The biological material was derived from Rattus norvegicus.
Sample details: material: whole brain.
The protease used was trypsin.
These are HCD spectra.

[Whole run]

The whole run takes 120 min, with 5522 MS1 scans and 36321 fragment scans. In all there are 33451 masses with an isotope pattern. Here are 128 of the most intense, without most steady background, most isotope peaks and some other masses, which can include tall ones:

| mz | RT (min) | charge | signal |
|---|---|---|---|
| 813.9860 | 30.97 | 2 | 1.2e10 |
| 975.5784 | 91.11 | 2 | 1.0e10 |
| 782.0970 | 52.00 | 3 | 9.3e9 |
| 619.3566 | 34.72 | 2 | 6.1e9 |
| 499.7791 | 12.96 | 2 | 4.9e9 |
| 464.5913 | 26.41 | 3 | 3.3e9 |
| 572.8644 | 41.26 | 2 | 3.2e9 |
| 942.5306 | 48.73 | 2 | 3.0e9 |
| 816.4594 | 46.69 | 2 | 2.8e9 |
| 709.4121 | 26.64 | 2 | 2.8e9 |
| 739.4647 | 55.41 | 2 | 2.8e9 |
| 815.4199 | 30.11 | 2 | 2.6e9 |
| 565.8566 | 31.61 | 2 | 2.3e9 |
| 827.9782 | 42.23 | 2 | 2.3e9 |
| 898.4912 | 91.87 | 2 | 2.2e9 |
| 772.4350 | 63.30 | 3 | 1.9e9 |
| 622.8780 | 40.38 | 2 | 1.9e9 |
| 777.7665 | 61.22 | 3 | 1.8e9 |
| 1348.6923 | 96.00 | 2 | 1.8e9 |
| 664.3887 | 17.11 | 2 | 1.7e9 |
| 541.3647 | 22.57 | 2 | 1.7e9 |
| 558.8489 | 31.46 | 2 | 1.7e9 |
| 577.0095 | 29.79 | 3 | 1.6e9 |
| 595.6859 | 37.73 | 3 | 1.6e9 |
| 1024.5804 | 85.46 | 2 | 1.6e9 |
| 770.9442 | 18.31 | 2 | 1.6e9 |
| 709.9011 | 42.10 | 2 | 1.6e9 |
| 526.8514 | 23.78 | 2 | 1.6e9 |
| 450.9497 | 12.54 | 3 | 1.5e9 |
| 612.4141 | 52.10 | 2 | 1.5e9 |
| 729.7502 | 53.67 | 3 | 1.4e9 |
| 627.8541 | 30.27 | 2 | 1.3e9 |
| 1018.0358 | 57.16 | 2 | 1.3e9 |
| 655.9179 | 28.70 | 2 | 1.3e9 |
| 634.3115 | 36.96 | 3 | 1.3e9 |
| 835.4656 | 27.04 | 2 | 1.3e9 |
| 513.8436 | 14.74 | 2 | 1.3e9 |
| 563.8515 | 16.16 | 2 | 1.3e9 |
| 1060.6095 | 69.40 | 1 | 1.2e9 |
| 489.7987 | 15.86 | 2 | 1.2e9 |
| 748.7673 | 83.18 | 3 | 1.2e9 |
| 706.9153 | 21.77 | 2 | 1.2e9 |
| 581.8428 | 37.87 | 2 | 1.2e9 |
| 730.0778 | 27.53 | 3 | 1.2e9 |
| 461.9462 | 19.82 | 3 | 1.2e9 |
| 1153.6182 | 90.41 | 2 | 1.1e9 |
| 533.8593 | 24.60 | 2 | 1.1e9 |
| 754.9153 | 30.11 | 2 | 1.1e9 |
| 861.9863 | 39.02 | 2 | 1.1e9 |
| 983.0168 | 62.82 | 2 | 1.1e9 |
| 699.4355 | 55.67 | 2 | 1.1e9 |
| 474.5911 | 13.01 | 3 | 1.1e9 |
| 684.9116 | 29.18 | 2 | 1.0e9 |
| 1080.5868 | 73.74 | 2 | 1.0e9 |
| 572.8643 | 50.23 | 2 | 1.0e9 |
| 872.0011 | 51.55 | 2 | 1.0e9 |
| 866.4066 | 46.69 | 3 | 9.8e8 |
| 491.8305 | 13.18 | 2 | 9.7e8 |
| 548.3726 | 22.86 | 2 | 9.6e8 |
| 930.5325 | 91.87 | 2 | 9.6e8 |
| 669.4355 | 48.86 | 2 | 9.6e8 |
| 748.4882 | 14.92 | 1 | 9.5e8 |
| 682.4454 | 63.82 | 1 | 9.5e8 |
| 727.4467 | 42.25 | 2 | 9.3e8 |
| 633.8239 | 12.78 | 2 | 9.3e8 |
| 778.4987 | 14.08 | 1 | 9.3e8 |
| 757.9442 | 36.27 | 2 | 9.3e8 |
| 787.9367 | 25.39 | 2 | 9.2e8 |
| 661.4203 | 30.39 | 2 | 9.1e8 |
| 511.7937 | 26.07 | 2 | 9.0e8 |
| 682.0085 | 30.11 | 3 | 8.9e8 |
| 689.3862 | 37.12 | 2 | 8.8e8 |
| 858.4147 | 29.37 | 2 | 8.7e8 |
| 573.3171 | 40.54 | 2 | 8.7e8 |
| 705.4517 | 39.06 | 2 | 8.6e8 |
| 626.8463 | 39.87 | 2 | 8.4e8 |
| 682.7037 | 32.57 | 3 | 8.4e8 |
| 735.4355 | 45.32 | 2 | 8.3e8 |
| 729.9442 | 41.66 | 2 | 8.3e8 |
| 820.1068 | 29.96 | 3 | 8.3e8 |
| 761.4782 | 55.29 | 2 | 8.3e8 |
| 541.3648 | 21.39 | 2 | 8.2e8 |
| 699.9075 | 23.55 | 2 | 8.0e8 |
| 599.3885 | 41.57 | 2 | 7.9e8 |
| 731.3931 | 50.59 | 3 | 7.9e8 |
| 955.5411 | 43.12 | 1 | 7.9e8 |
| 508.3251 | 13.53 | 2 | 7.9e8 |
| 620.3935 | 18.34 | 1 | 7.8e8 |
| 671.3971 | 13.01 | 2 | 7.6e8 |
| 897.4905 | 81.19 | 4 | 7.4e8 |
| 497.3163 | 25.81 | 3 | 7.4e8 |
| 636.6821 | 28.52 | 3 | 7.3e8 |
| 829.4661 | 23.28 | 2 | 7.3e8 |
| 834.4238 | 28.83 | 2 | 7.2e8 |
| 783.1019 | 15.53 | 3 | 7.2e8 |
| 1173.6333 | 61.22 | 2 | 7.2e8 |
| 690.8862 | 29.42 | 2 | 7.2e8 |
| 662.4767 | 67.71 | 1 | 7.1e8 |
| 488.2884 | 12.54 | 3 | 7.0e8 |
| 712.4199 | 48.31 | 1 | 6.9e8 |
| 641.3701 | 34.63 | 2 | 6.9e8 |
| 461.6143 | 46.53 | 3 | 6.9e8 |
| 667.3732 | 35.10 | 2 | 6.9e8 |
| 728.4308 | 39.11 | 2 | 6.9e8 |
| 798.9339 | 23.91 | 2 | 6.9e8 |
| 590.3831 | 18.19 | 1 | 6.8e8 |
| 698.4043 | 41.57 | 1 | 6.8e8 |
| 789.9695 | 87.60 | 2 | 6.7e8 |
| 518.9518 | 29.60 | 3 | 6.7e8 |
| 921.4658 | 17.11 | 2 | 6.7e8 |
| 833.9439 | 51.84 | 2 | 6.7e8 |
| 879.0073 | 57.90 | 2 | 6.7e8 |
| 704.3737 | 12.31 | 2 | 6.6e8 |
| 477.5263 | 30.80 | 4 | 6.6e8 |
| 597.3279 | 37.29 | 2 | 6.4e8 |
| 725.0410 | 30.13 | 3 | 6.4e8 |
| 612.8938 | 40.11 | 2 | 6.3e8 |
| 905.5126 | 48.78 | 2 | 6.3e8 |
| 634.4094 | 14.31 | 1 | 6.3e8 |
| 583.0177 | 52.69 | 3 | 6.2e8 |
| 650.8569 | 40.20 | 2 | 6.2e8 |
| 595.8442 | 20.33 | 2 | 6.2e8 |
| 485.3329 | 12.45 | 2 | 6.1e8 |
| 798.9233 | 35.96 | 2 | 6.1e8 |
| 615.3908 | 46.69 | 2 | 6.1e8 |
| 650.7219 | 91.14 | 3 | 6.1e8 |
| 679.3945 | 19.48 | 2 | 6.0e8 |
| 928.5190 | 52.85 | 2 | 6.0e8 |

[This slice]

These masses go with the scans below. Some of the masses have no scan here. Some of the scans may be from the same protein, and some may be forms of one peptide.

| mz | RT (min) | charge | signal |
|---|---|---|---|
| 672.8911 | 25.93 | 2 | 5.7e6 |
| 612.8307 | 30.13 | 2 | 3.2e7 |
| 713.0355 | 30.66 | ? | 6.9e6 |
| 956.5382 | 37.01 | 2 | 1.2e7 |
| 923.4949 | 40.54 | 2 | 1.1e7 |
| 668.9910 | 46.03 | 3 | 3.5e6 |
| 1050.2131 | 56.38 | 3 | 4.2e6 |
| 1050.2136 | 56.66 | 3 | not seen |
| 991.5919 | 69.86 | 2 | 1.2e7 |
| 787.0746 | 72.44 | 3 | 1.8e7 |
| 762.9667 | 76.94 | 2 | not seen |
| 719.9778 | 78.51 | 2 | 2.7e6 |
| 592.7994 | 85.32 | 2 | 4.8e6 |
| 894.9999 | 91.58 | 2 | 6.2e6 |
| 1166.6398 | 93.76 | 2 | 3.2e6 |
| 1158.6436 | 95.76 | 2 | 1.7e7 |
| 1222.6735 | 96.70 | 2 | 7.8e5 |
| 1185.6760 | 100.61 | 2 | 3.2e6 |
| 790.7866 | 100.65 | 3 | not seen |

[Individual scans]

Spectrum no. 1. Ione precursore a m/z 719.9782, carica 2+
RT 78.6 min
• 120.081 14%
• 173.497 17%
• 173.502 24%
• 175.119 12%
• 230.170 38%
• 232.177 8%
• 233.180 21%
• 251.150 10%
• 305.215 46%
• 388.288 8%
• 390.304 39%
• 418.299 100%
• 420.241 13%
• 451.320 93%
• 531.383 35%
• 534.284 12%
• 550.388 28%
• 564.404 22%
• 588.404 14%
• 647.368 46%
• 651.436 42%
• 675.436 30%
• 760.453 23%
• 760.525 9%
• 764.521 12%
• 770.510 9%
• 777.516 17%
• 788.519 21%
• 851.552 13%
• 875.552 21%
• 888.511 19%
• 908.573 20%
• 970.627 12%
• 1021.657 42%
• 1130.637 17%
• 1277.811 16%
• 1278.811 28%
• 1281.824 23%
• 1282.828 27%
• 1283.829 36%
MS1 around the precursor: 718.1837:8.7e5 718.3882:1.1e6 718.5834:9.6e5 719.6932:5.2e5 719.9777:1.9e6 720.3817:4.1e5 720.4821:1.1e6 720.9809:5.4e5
Peaks accounted for:
- 451.320: y1 +K(+304.21)
- 564.404: y2 +L
- 651.436: y3 +S
- 764.521: y4 +I
- 851.552: y5 +S
- 908.573: y6 +G
- 1021.657: y7 +L
- 418.299: b1 +(+304.21)-I
- 531.383: b2 +L
- 588.404: b3 +G
- 675.436: b4 +S
- 788.519: b5 +I
- 875.552: b6 +S
- 770.510: b5-H2O
- 970.627: b7-H2O
- 390.304: a1
- 760.525: a5
- 305.215: cleaved tag
First choice: (+304.21)-ILGSISLK(+304.21) 99%

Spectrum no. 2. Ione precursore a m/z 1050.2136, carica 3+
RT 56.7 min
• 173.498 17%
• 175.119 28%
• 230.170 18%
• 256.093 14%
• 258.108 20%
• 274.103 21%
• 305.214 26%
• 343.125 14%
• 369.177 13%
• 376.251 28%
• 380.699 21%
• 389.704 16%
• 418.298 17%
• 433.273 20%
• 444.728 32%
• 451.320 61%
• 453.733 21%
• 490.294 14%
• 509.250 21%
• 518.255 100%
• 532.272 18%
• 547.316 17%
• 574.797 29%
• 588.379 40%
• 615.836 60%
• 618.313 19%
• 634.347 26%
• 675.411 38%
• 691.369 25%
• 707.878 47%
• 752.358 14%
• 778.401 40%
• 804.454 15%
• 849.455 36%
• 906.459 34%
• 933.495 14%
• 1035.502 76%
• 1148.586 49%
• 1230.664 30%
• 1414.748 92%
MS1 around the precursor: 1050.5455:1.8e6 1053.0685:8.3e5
Peaks accounted for:
- 451.320: y1 +K(+304.21)
- 588.379: y2 +H
- 675.411: y3 +S
- 804.454: y4 +E
- 933.495: y5 +E
- 1230.664: y8 +PSI
- 615.836: y8(2+)
- 1414.748: y10 +PS
- 707.878: y10(2+)
- 376.251: b1 +(+304.21)-A
- 433.273: b2 +G
- 490.294: b3 +G
- 547.316: b4 +G
- 634.347: b5 +S
- 691.369: b6 +G
- 778.401: b7 +S
- 906.459: b8 +Q
- 1035.502: b9 +E
- 1148.586: b10 +L
- 256.093: SGE-H2O internal
- 258.108: QE internal
- 274.103: SGE internal
- 369.177: PSPS internal
- 305.214: cleaved tag
First choice: (+304.21)-AGGGSGSQELSGESLIPSPSIEESHK(+304.21) 99%

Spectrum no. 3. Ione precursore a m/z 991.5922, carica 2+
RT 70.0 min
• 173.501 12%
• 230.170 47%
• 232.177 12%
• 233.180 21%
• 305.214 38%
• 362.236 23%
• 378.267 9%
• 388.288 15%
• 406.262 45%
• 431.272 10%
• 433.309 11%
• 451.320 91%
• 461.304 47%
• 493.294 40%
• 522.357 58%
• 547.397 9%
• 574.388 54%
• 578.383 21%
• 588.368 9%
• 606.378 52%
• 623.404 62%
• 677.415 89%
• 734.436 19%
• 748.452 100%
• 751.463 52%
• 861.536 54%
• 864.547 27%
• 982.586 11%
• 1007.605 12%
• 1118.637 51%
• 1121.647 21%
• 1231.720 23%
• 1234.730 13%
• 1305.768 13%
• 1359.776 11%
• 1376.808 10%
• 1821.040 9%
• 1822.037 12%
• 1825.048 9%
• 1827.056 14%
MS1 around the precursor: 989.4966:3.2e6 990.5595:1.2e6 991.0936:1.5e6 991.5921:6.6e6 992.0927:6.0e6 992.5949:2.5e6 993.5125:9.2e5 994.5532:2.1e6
Peaks accounted for:
- 451.320: y1 +K(+304.21)
- 522.357: y2 +A
- 623.404: y3 +T
- 751.463: y4 +Q
- 864.547: y5 +I
- 1121.647: y7 +EQ
- 1234.730: y8 +L
- 1305.768: y9 +A
- 1376.808: y10 +A
- 406.262: b1 +(+304.21)-T
- 493.294: b2 +S
- 606.378: b3 +L
- 677.415: b4 +A
- 748.452: b5 +A
- 861.536: b6 +L
- 1118.637: b8 +EQ
- 1231.720: b9 +I
- 1359.776: b10 +Q
- 433.309: y1-H2O
- 734.436: y4-NH3
- 588.368: b3-H2O
- 378.267: a1
- 578.383: a3
- 982.586: parent-H2O(2+)
- 305.214: cleaved tag
First choice: (+304.21)-TSLAALEQIQTAK(+304.21) 99%

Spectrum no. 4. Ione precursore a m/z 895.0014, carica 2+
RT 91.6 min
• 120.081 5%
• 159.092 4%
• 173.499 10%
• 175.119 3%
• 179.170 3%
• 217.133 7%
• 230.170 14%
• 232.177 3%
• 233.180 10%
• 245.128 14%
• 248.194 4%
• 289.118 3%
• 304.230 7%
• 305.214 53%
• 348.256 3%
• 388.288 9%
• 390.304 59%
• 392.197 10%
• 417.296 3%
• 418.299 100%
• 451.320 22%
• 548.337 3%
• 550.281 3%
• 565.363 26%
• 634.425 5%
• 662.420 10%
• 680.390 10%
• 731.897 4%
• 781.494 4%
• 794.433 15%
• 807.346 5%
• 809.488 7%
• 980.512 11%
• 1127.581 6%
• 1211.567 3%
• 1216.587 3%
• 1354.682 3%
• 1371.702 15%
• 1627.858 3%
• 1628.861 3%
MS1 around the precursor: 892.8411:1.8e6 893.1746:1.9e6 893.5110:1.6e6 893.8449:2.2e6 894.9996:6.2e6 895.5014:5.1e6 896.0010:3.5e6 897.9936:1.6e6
Peaks accounted for:
- 451.320: y1 +K(+304.21)
- 565.363: y2 +N
- 680.390: y3 +D
- 794.433: y4 +N
- 980.512: y5 +W
- 1127.581: y6 +F
- 1371.702: y8 +PF
- 418.299: b1 +(+304.21)-L
- 662.420: b3 +PF
- 809.488: b4 +F
- 548.337: y2-NH3
- 1354.682: y8-NH3
- 390.304: a1
- 634.425: a3
- 781.494: a4
- 217.133: PF-CO internal
- 245.128: PF internal
- 392.197: PFF internal
- 807.346: PFFWND internal
- 120.081: immonium F
- 159.092: immonium W
- 305.214: cleaved tag
First choice: (+304.21)-LPFFWNDNK(+304.21) 99%

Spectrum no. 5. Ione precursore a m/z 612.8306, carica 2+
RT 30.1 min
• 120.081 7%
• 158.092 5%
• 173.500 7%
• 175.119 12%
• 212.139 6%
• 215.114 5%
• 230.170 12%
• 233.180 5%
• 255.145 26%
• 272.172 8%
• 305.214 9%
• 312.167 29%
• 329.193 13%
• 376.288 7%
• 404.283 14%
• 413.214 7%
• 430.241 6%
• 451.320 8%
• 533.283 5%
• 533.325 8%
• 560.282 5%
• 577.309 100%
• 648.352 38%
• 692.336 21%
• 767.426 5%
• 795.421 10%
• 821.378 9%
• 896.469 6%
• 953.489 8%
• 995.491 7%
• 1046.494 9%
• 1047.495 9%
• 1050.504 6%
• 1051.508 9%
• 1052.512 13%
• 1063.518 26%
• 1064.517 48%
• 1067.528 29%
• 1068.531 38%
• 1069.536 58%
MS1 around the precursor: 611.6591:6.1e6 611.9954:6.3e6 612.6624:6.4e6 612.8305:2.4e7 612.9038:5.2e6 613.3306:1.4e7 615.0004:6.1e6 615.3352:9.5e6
Peaks accounted for:
- 175.119: y1 +R
- 272.172: y2 +P
- 329.193: y3 +G
- 430.241: y4 +T
- 577.309: y5 +F
- 692.336: y6 +D
- 821.378: y7 +E
- 404.283: b1 +(+304.21)-V
- 533.325: b2 +E
- 648.352: b3 +D
- 795.421: b4 +F
- 896.469: b5 +T
- 953.489: b6 +G
- 158.092: y1-NH3
- 255.145: y2-NH3
- 312.167: y3-NH3
- 413.214: y4-NH3
- 560.282: y5-NH3
- 376.288: a1
- 767.426: a4
- 120.081: immonium F
- 305.214: cleaved tag
First choice: (+304.21)-VEDFTGPR 99%

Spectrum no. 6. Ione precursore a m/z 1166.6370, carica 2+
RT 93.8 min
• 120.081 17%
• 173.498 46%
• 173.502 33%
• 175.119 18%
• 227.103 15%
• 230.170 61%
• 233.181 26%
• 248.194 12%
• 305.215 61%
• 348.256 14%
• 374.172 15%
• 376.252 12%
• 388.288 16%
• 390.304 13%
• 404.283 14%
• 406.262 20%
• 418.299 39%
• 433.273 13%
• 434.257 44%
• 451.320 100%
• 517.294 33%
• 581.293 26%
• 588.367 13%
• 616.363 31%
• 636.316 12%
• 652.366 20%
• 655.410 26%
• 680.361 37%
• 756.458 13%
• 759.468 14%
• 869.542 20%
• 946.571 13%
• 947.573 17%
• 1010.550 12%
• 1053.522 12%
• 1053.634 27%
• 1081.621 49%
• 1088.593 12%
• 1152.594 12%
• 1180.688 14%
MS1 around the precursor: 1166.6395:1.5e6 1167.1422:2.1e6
Peaks accounted for:
- 451.320: y1 +K(+304.21)
- 655.410: y3 +GF
- 756.458: y4 +T
- 869.542: y5 +L
- 1081.621: y7 +PD
- 1180.688: y8 +V
- 434.257: b1 +(+304.21)-E
- 581.293: b2 +M(+15.99)
- 680.361: b3 +V
- 1053.522: b6 +PEF
- 1152.594: b7 +V
- 517.294: b2-CH4SO
- 616.363: b3-CH4SO
- 1088.593: b7-CH4SO
- 406.262: a1
- 652.366: a3
- 227.103: PE internal
- 374.172: PEF internal
- 120.081: immonium F
- 305.215: cleaved tag
First choice: (+304.21)-EM(+15.99)VPEFVVPDLTGFK(+304.21) 99%

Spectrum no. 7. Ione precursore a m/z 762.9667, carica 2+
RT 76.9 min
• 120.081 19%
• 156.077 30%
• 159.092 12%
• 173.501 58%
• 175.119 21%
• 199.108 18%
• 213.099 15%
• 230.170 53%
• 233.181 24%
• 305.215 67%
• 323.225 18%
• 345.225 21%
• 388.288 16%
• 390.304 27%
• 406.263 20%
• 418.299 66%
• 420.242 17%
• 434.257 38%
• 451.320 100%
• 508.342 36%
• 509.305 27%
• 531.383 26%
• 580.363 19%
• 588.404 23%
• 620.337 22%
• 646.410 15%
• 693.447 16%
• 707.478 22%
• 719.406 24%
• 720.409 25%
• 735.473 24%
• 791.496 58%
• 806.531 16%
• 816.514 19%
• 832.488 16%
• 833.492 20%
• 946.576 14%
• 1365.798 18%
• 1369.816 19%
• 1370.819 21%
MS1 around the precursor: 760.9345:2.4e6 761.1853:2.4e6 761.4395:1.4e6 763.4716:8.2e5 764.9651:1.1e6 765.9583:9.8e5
Peaks accounted for:
- 451.320: y1 +K(+304.21)
- 580.363: y2 +E
- 693.447: y3 +L
- 806.531: y4 +L
- 434.257: b1 +(+304.21)-E
- 620.337: b2 +W
- 719.406: b3 +V
- 832.488: b4 +L
- 406.263: a1
- 159.092: immonium W
- 305.215: cleaved tag
First choice: (+304.21)-EWVLLEK(+304.21) 85%; or something else 15%

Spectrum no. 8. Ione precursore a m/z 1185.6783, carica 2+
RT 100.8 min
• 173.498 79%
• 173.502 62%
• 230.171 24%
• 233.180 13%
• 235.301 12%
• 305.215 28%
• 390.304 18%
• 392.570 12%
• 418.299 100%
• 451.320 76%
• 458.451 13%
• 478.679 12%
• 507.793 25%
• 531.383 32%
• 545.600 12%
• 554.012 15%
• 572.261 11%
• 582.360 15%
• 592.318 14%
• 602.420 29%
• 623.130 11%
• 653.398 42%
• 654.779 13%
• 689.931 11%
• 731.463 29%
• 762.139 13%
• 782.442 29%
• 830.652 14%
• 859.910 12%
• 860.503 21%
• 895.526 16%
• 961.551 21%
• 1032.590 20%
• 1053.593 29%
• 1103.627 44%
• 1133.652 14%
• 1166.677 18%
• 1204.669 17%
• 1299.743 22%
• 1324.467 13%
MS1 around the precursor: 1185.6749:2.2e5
Peaks accounted for:
- 451.320: y1 +K(+304.21)
- 582.360: y2 +M
- 653.398: y3 +A
- 782.442: y4 +E
- 895.526: y5 +I
- 1053.593: y7 +SA
- 1166.677: y8 +I
- 418.299: b1 +(+304.21)-L
- 531.383: b2 +L
- 602.420: b3 +A
- 731.463: b4 +E
- 860.503: b5 +E
- 961.551: b6 +T
- 1032.590: b7 +A
- 1103.627: b8 +A
- 1204.669: b9 +T
- 1299.743: b10-H2O
- 390.304: a1
- 305.215: cleaved tag
First choice: (+304.21)-LLAEETAATISAIEAMK(+304.21) 99%

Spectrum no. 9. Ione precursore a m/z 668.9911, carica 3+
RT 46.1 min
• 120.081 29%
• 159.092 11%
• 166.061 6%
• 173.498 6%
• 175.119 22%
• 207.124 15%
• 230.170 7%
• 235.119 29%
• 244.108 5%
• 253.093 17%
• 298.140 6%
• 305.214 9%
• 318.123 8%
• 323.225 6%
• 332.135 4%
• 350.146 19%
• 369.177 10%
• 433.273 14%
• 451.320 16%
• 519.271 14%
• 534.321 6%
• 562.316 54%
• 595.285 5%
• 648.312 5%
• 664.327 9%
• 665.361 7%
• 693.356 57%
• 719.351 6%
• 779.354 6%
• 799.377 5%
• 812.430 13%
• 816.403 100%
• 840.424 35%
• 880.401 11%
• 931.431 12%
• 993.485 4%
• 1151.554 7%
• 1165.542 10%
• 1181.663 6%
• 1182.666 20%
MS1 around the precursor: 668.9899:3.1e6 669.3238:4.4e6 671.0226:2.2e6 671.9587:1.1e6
Peaks accounted for:
- 175.119: y1 +R
- 519.271: y4 +ALC(+57.02)
- 648.312: y5 +E
- 719.351: y6 +A
- 816.403: y7 +P
- 931.431: y8 +D
- 1165.542: y10 +PH
- 433.273: b1 +(+304.21)-Q
- 562.316: b2 +E
- 693.356: b3 +M
- 840.424: b4 +F
- 595.285: b7(2+) +PHD
- 318.123: y2-NH3
- 799.377: y7-NH3
- 534.321: a2
- 665.361: a3
- 812.430: a4
- 207.124: PH-CO internal
- 235.119: PH internal
- 253.093: HD internal
- 298.140: PAE internal
- 350.146: PHD internal
- 369.177: PAEA internal
- 120.081: immonium F
- 305.214: cleaved tag
First choice: (+304.21)-QEMFPHDPAEALC(+57.02)R 99%

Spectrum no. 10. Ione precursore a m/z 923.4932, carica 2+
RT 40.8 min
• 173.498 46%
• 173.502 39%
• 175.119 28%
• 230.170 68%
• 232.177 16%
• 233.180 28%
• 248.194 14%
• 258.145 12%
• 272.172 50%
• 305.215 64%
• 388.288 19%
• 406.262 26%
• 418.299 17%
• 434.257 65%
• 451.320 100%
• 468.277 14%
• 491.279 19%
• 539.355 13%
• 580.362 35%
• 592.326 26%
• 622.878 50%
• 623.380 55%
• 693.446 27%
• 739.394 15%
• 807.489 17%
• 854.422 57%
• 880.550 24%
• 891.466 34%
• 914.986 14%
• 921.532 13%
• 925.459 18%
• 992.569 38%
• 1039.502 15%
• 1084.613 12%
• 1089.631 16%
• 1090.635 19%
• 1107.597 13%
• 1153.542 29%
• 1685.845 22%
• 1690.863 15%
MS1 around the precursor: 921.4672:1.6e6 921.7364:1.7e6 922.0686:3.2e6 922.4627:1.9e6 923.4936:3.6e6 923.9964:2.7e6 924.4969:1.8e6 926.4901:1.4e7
Peaks accounted for:
- 451.320: y1 +K(+304.21)
- 580.362: y2 +E
- 693.446: y3 +L
- 807.489: y4 +N
- 921.532: y5 +N
- 992.569: y6 +A
- 1107.597: y7 +D
- 434.257: b1 +(+304.21)-E
- 491.279: b2 +G
- 592.326: b3 +T
- 739.394: b4 +F
- 854.422: b5 +D
- 925.459: b6 +A
- 1039.502: b7 +N
- 1153.542: b8 +N
- 406.262: a1
- 914.986: parent-NH3(2+)
- 305.215: cleaved tag
First choice: (+304.21)-EGTFDANNLEK(+304.21) 99%

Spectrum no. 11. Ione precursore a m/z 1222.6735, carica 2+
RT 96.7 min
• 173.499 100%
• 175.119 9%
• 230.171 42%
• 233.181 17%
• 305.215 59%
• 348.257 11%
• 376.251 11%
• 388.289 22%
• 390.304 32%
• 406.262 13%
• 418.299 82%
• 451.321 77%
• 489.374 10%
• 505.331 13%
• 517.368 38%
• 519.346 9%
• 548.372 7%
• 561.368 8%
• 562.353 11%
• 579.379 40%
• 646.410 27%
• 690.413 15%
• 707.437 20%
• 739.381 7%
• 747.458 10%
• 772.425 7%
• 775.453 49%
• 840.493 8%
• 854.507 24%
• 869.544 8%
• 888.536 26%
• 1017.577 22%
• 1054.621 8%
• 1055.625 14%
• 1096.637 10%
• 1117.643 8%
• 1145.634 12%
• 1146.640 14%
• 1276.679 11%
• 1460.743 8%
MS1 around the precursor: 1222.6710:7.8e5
Peaks accounted for:
- 451.321: y1 +K(+304.21)
- 579.379: y2 +Q
- 707.437: y3 +Q
- 854.507: y4 +F
- 1054.621: y6 +SL
- 418.299: b1 +(+304.21)-L
- 517.368: b2 +V
- 646.410: b3 +E
- 775.453: b4 +E
- 888.536: b5 +I
- 1017.577: b6 +E
- 1145.634: b7 +Q
- 1276.679: b8 +M
- 561.368: y2-H2O
- 562.353: y2-NH3
- 690.413: y3-NH3
- 390.304: a1
- 489.374: a2
- 747.458: a4
- 1117.643: a7
- 305.215: cleaved tag
- 1146.640: b7 isotope
First choice: (+304.21)-LVEEIEQMNSLFQQK(+304.21) 99%

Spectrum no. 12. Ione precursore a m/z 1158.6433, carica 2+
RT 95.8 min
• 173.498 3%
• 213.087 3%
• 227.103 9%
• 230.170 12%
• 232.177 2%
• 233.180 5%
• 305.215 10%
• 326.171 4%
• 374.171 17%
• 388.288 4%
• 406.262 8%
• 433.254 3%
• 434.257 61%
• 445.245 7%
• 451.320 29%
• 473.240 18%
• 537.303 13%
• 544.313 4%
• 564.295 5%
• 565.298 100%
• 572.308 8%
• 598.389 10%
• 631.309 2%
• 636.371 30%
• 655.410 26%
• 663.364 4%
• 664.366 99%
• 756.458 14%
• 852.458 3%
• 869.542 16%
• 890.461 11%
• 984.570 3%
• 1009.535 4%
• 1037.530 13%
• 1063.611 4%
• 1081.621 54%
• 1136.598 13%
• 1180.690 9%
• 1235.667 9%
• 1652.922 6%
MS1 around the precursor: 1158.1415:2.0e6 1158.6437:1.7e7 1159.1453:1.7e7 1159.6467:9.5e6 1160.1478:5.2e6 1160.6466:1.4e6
Against scan 6, this peptide measures about 15.99 Da lighter. The peaks in common include scan 6's b1, y1, y3, y4, y5, y7 and y8. Shifted by that mass: scan 6's b2 to 565.298, b3 to 664.366, b6 to 1037.530, b7 to 1136.598.
Peaks accounted for:
- 451.320: y1 +K(+304.21)
- 598.389: y2 +F
- 655.410: y3 +G
- 756.458: y4 +T
- 869.542: y5 +L
- 984.570: y6 +D
- 1081.621: y7 +P
- 1180.690: y8 +V
- 1652.922: y12
- 434.257: b1 +(+304.21)-E
- 565.298: b2 +M
- 664.366: b3 +V
- 890.461: b5 +PE
- 1037.530: b6 +F
- 1136.598: b7 +V
- 1235.667: b8 +V
- 1063.611: y7-H2O
- 406.262: a1
- 537.303: a2
- 636.371: a3
- 1009.535: a6
- 213.087: PD internal
- 227.103: PE internal
- 326.171: VPE internal
- 374.171: PEF internal
- 473.240: VPEF internal
- 572.308: PEFVV internal
- 631.309: PDLTGF internal
- 305.215: cleaved tag
First choice: (+304.21)-EMVPEFVVPDLTGFK(+304.21) 99%

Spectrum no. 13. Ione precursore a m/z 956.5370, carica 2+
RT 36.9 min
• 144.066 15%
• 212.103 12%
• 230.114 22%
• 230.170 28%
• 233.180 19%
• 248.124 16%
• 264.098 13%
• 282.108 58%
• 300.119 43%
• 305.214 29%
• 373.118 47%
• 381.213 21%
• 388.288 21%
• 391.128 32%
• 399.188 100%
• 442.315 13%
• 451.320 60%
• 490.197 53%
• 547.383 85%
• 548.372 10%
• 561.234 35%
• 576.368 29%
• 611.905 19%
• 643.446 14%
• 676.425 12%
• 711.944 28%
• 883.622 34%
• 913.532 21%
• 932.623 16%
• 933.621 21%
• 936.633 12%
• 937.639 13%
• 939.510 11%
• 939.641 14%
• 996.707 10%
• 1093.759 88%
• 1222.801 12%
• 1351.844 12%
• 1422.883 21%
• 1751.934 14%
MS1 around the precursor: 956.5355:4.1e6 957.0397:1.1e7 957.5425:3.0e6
Peaks accounted for:
- 451.320: y1 +K(+304.21)
- 883.622: y2 +K(+304.21)
- 996.707: y3 +I
- 1093.759: y4 +P
- 1222.801: y5 +E
- 611.905: y5(2+)
- 1351.844: y6 +E
- 676.425: y6(2+)
- 1422.883: y7 +A
- 711.944: y7(2+)
- 144.066: b1 +(+42.01)-T
- 391.128: b3 +SC(+57.02)
- 490.197: b4 +V
- 561.234: b5 +A
- 373.118: b3-H2O
- 643.446: PIK(+304.21) internal
- 305.214: cleaved tag
First choice: (+42.01)-TSC(+57.02)VAEEPIK(+304.21)K(+304.21) 99%

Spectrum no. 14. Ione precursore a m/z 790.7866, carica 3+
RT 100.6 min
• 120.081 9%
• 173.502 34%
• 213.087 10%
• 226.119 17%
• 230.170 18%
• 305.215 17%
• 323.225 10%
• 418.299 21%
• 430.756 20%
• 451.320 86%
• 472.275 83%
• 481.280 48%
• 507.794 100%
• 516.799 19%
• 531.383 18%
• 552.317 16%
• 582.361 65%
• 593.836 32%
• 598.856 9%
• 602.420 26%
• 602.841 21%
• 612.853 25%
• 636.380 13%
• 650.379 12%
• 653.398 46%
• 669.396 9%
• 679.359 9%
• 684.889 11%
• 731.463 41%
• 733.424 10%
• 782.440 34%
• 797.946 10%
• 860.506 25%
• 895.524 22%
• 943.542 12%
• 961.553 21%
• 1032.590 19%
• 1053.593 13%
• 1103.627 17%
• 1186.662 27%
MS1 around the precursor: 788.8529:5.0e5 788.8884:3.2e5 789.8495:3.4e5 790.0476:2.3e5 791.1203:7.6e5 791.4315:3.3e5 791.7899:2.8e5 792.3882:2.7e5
Same neutral mass as scan 8, at another charge and at about the same time. Recurring here: that scan's b7, b8, y1, y2, y3, y4, y5 and y7.
Peaks accounted for:
- 451.320: y1 +K(+304.21)
- 582.361: y2 +M
- 653.398: y3 +A
- 782.440: y4 +E
- 895.524: y5 +I
- 1053.593: y7 +SA
- 418.299: b1 +(+304.21)-L
- 531.383: b2 +L
- 602.420: b3 +A
- 731.463: b4 +E
- 860.506: b5 +E
- 961.553: b6 +T
- 1032.590: b7 +A
- 1103.627: b8 +A
- 943.542: b6-H2O
- 1186.662: b9-H2O
- 305.215: cleaved tag
First choice: (+304.21)-LLAEETAATISAIEAMK(+304.21) 99%

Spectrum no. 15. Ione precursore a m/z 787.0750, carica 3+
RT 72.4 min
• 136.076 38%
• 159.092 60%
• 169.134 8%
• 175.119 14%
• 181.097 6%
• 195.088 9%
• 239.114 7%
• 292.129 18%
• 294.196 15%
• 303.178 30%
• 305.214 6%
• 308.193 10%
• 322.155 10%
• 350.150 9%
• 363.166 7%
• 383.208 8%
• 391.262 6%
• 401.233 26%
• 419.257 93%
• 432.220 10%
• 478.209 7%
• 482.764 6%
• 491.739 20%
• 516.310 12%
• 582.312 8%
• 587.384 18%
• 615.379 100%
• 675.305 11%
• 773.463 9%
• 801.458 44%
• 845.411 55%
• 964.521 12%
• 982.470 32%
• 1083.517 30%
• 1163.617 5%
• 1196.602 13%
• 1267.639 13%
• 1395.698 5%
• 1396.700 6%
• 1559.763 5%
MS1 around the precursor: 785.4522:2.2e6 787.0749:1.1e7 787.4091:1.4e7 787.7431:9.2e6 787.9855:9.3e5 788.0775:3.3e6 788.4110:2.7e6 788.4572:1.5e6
Peaks accounted for:
- 175.119: y1 +R
- 303.178: y2 +Q
- 432.220: y3 +E
- 675.305: y5 +NE
- 845.411: y7 +GL
- 982.470: y8 +H
- 491.739: y8(2+)
- 1083.517: y9 +T
- 1196.602: y10 +L
- 1267.639: y11 +A
- 1395.698: y12 +Q
- 419.257: b1 +(+304.21)-N
- 516.310: b2 +P
- 615.379: b3 +V
- 801.458: b4 +W
- 964.521: b5 +Y
- 1163.617: b7 +QA
- 391.262: a1
- 587.384: a3
- 773.463: a4
- 195.088: HG internal
- 239.114: TH internal
- 292.129: YQ internal
- 322.155: WY-CO internal
- 350.150: WY internal
- 363.166: YQA internal
- 383.208: PVW internal
- 478.209: WYQ internal
- 136.076: immonium Y
- 159.092: immonium W
- 305.214: cleaved tag
- 1396.700: y12 isotope
First choice: (+304.21)-NPVWYQALTHGLNEEQR 99%

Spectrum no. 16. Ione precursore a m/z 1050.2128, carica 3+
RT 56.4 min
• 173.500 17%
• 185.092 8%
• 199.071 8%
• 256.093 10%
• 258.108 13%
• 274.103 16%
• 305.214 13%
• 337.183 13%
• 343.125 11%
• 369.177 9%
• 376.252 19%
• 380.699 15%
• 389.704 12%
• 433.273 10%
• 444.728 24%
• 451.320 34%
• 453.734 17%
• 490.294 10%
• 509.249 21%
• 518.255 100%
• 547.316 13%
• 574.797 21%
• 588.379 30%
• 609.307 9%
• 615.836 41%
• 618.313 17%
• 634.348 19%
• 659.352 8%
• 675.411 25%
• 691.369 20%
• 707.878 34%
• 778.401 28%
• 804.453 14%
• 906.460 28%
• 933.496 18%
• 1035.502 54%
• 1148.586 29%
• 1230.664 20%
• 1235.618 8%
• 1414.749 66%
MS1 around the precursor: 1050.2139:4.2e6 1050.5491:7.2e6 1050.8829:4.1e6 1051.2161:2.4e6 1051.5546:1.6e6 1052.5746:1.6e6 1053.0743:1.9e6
Same precursor as scan 2 and at about the same time. Shared peaks include that scan's y2, y3, y4, y5, y8, y8(2+), y10 and y10(2+).
Peaks accounted for:
- 451.320: y1 +K(+304.21)
- 588.379: y2 +H
- 675.411: y3 +S
- 804.453: y4 +E
- 933.496: y5 +E
- 1230.664: y8 +PSI
- 615.836: y8(2+)
- 659.352: y9(2+) +S
- 1414.749: y10 +P
- 707.878: y10(2+)
- 376.252: b1 +(+304.21)-A
- 433.273: b2 +G
- 490.294: b3 +G
- 547.316: b4 +G
- 634.348: b5 +S
- 691.369: b6 +G
- 778.401: b7 +S
- 906.460: b8 +Q
- 1035.502: b9 +E
- 1148.586: b10 +L
- 1235.618: b11 +S
- 185.092: PS internal
- 256.093: SGE-H2O internal
- 258.108: QE internal
- 274.103: SGE internal
- 369.177: PSPS internal
- 305.214: cleaved tag
First choice: (+304.21)-AGGGSGSQELSGESLIPSPSIEESHK(+304.21) 99%

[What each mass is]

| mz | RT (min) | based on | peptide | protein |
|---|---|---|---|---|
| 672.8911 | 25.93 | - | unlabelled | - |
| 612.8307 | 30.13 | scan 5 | (+304.21)-VEDFTGPR | Spcs3 |
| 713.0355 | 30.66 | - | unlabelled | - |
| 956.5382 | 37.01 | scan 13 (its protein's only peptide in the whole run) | (+42.01)-TSC(+57.02)VAEEPIK(+304.21)K(+304.21) | Aspa (rests on one peptide) |
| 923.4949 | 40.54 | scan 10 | (+304.21)-EGTFDANNLEK(+304.21) | Mrpl41 |
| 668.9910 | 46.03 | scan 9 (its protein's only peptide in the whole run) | (+304.21)-QEMFPHDPAEALC(+57.02)R | Ppm1e (rests on one peptide) |
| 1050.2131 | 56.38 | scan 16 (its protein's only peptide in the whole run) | (+304.21)-AGGGSGSQELSGESLIPSPSIEESHK(+304.21) | Mapk8ip2 (rests on one peptide) |
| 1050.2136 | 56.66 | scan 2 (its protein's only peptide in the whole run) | (+304.21)-AGGGSGSQELSGESLIPSPSIEESHK(+304.21) | Mapk8ip2 (rests on one peptide) |
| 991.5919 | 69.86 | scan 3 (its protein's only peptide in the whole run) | (+304.21)-TSLAALEQIQTAK(+304.21) | Gripap1 (rests on one peptide) |
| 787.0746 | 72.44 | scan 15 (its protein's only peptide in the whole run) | (+304.21)-NPVWYQALTHGLNEEQR | Ipo7 (rests on one peptide) |
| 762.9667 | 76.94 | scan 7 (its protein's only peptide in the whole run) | (+304.21)-EWVLLEK(+304.21) | Xpo4 (rests on one peptide) |
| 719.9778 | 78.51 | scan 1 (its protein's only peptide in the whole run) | (+304.21)-ILGSISLK(+304.21) | Pex3 (rests on one peptide) |
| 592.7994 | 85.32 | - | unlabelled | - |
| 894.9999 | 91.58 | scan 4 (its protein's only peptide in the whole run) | (+304.21)-LPFFWNDNK(+304.21) | Cpm (rests on one peptide) |
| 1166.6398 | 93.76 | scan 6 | (+304.21)-EM(+15.99)VPEFVVPDLTGFK(+304.21) | Mrpl41 |
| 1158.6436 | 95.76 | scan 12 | (+304.21)-EMVPEFVVPDLTGFK(+304.21) | Mrpl41 |
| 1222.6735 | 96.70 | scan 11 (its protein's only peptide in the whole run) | (+304.21)-LVEEIEQMNSLFQQK(+304.21) | Tp53bp2 (rests on one peptide) |
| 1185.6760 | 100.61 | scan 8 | (+304.21)-LLAEETAATISAIEAMK(+304.21) | Mprip |
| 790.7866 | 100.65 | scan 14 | (+304.21)-LLAEETAATISAIEAMK(+304.21) | Mprip |

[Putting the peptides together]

- Scans 6, 10 and 12: 2 peptides of Large ribosomal subunit protein mL41 (Mrpl41, Q5BJX1). These scans cover residues 52-66 and 103-113 of its 134 residues.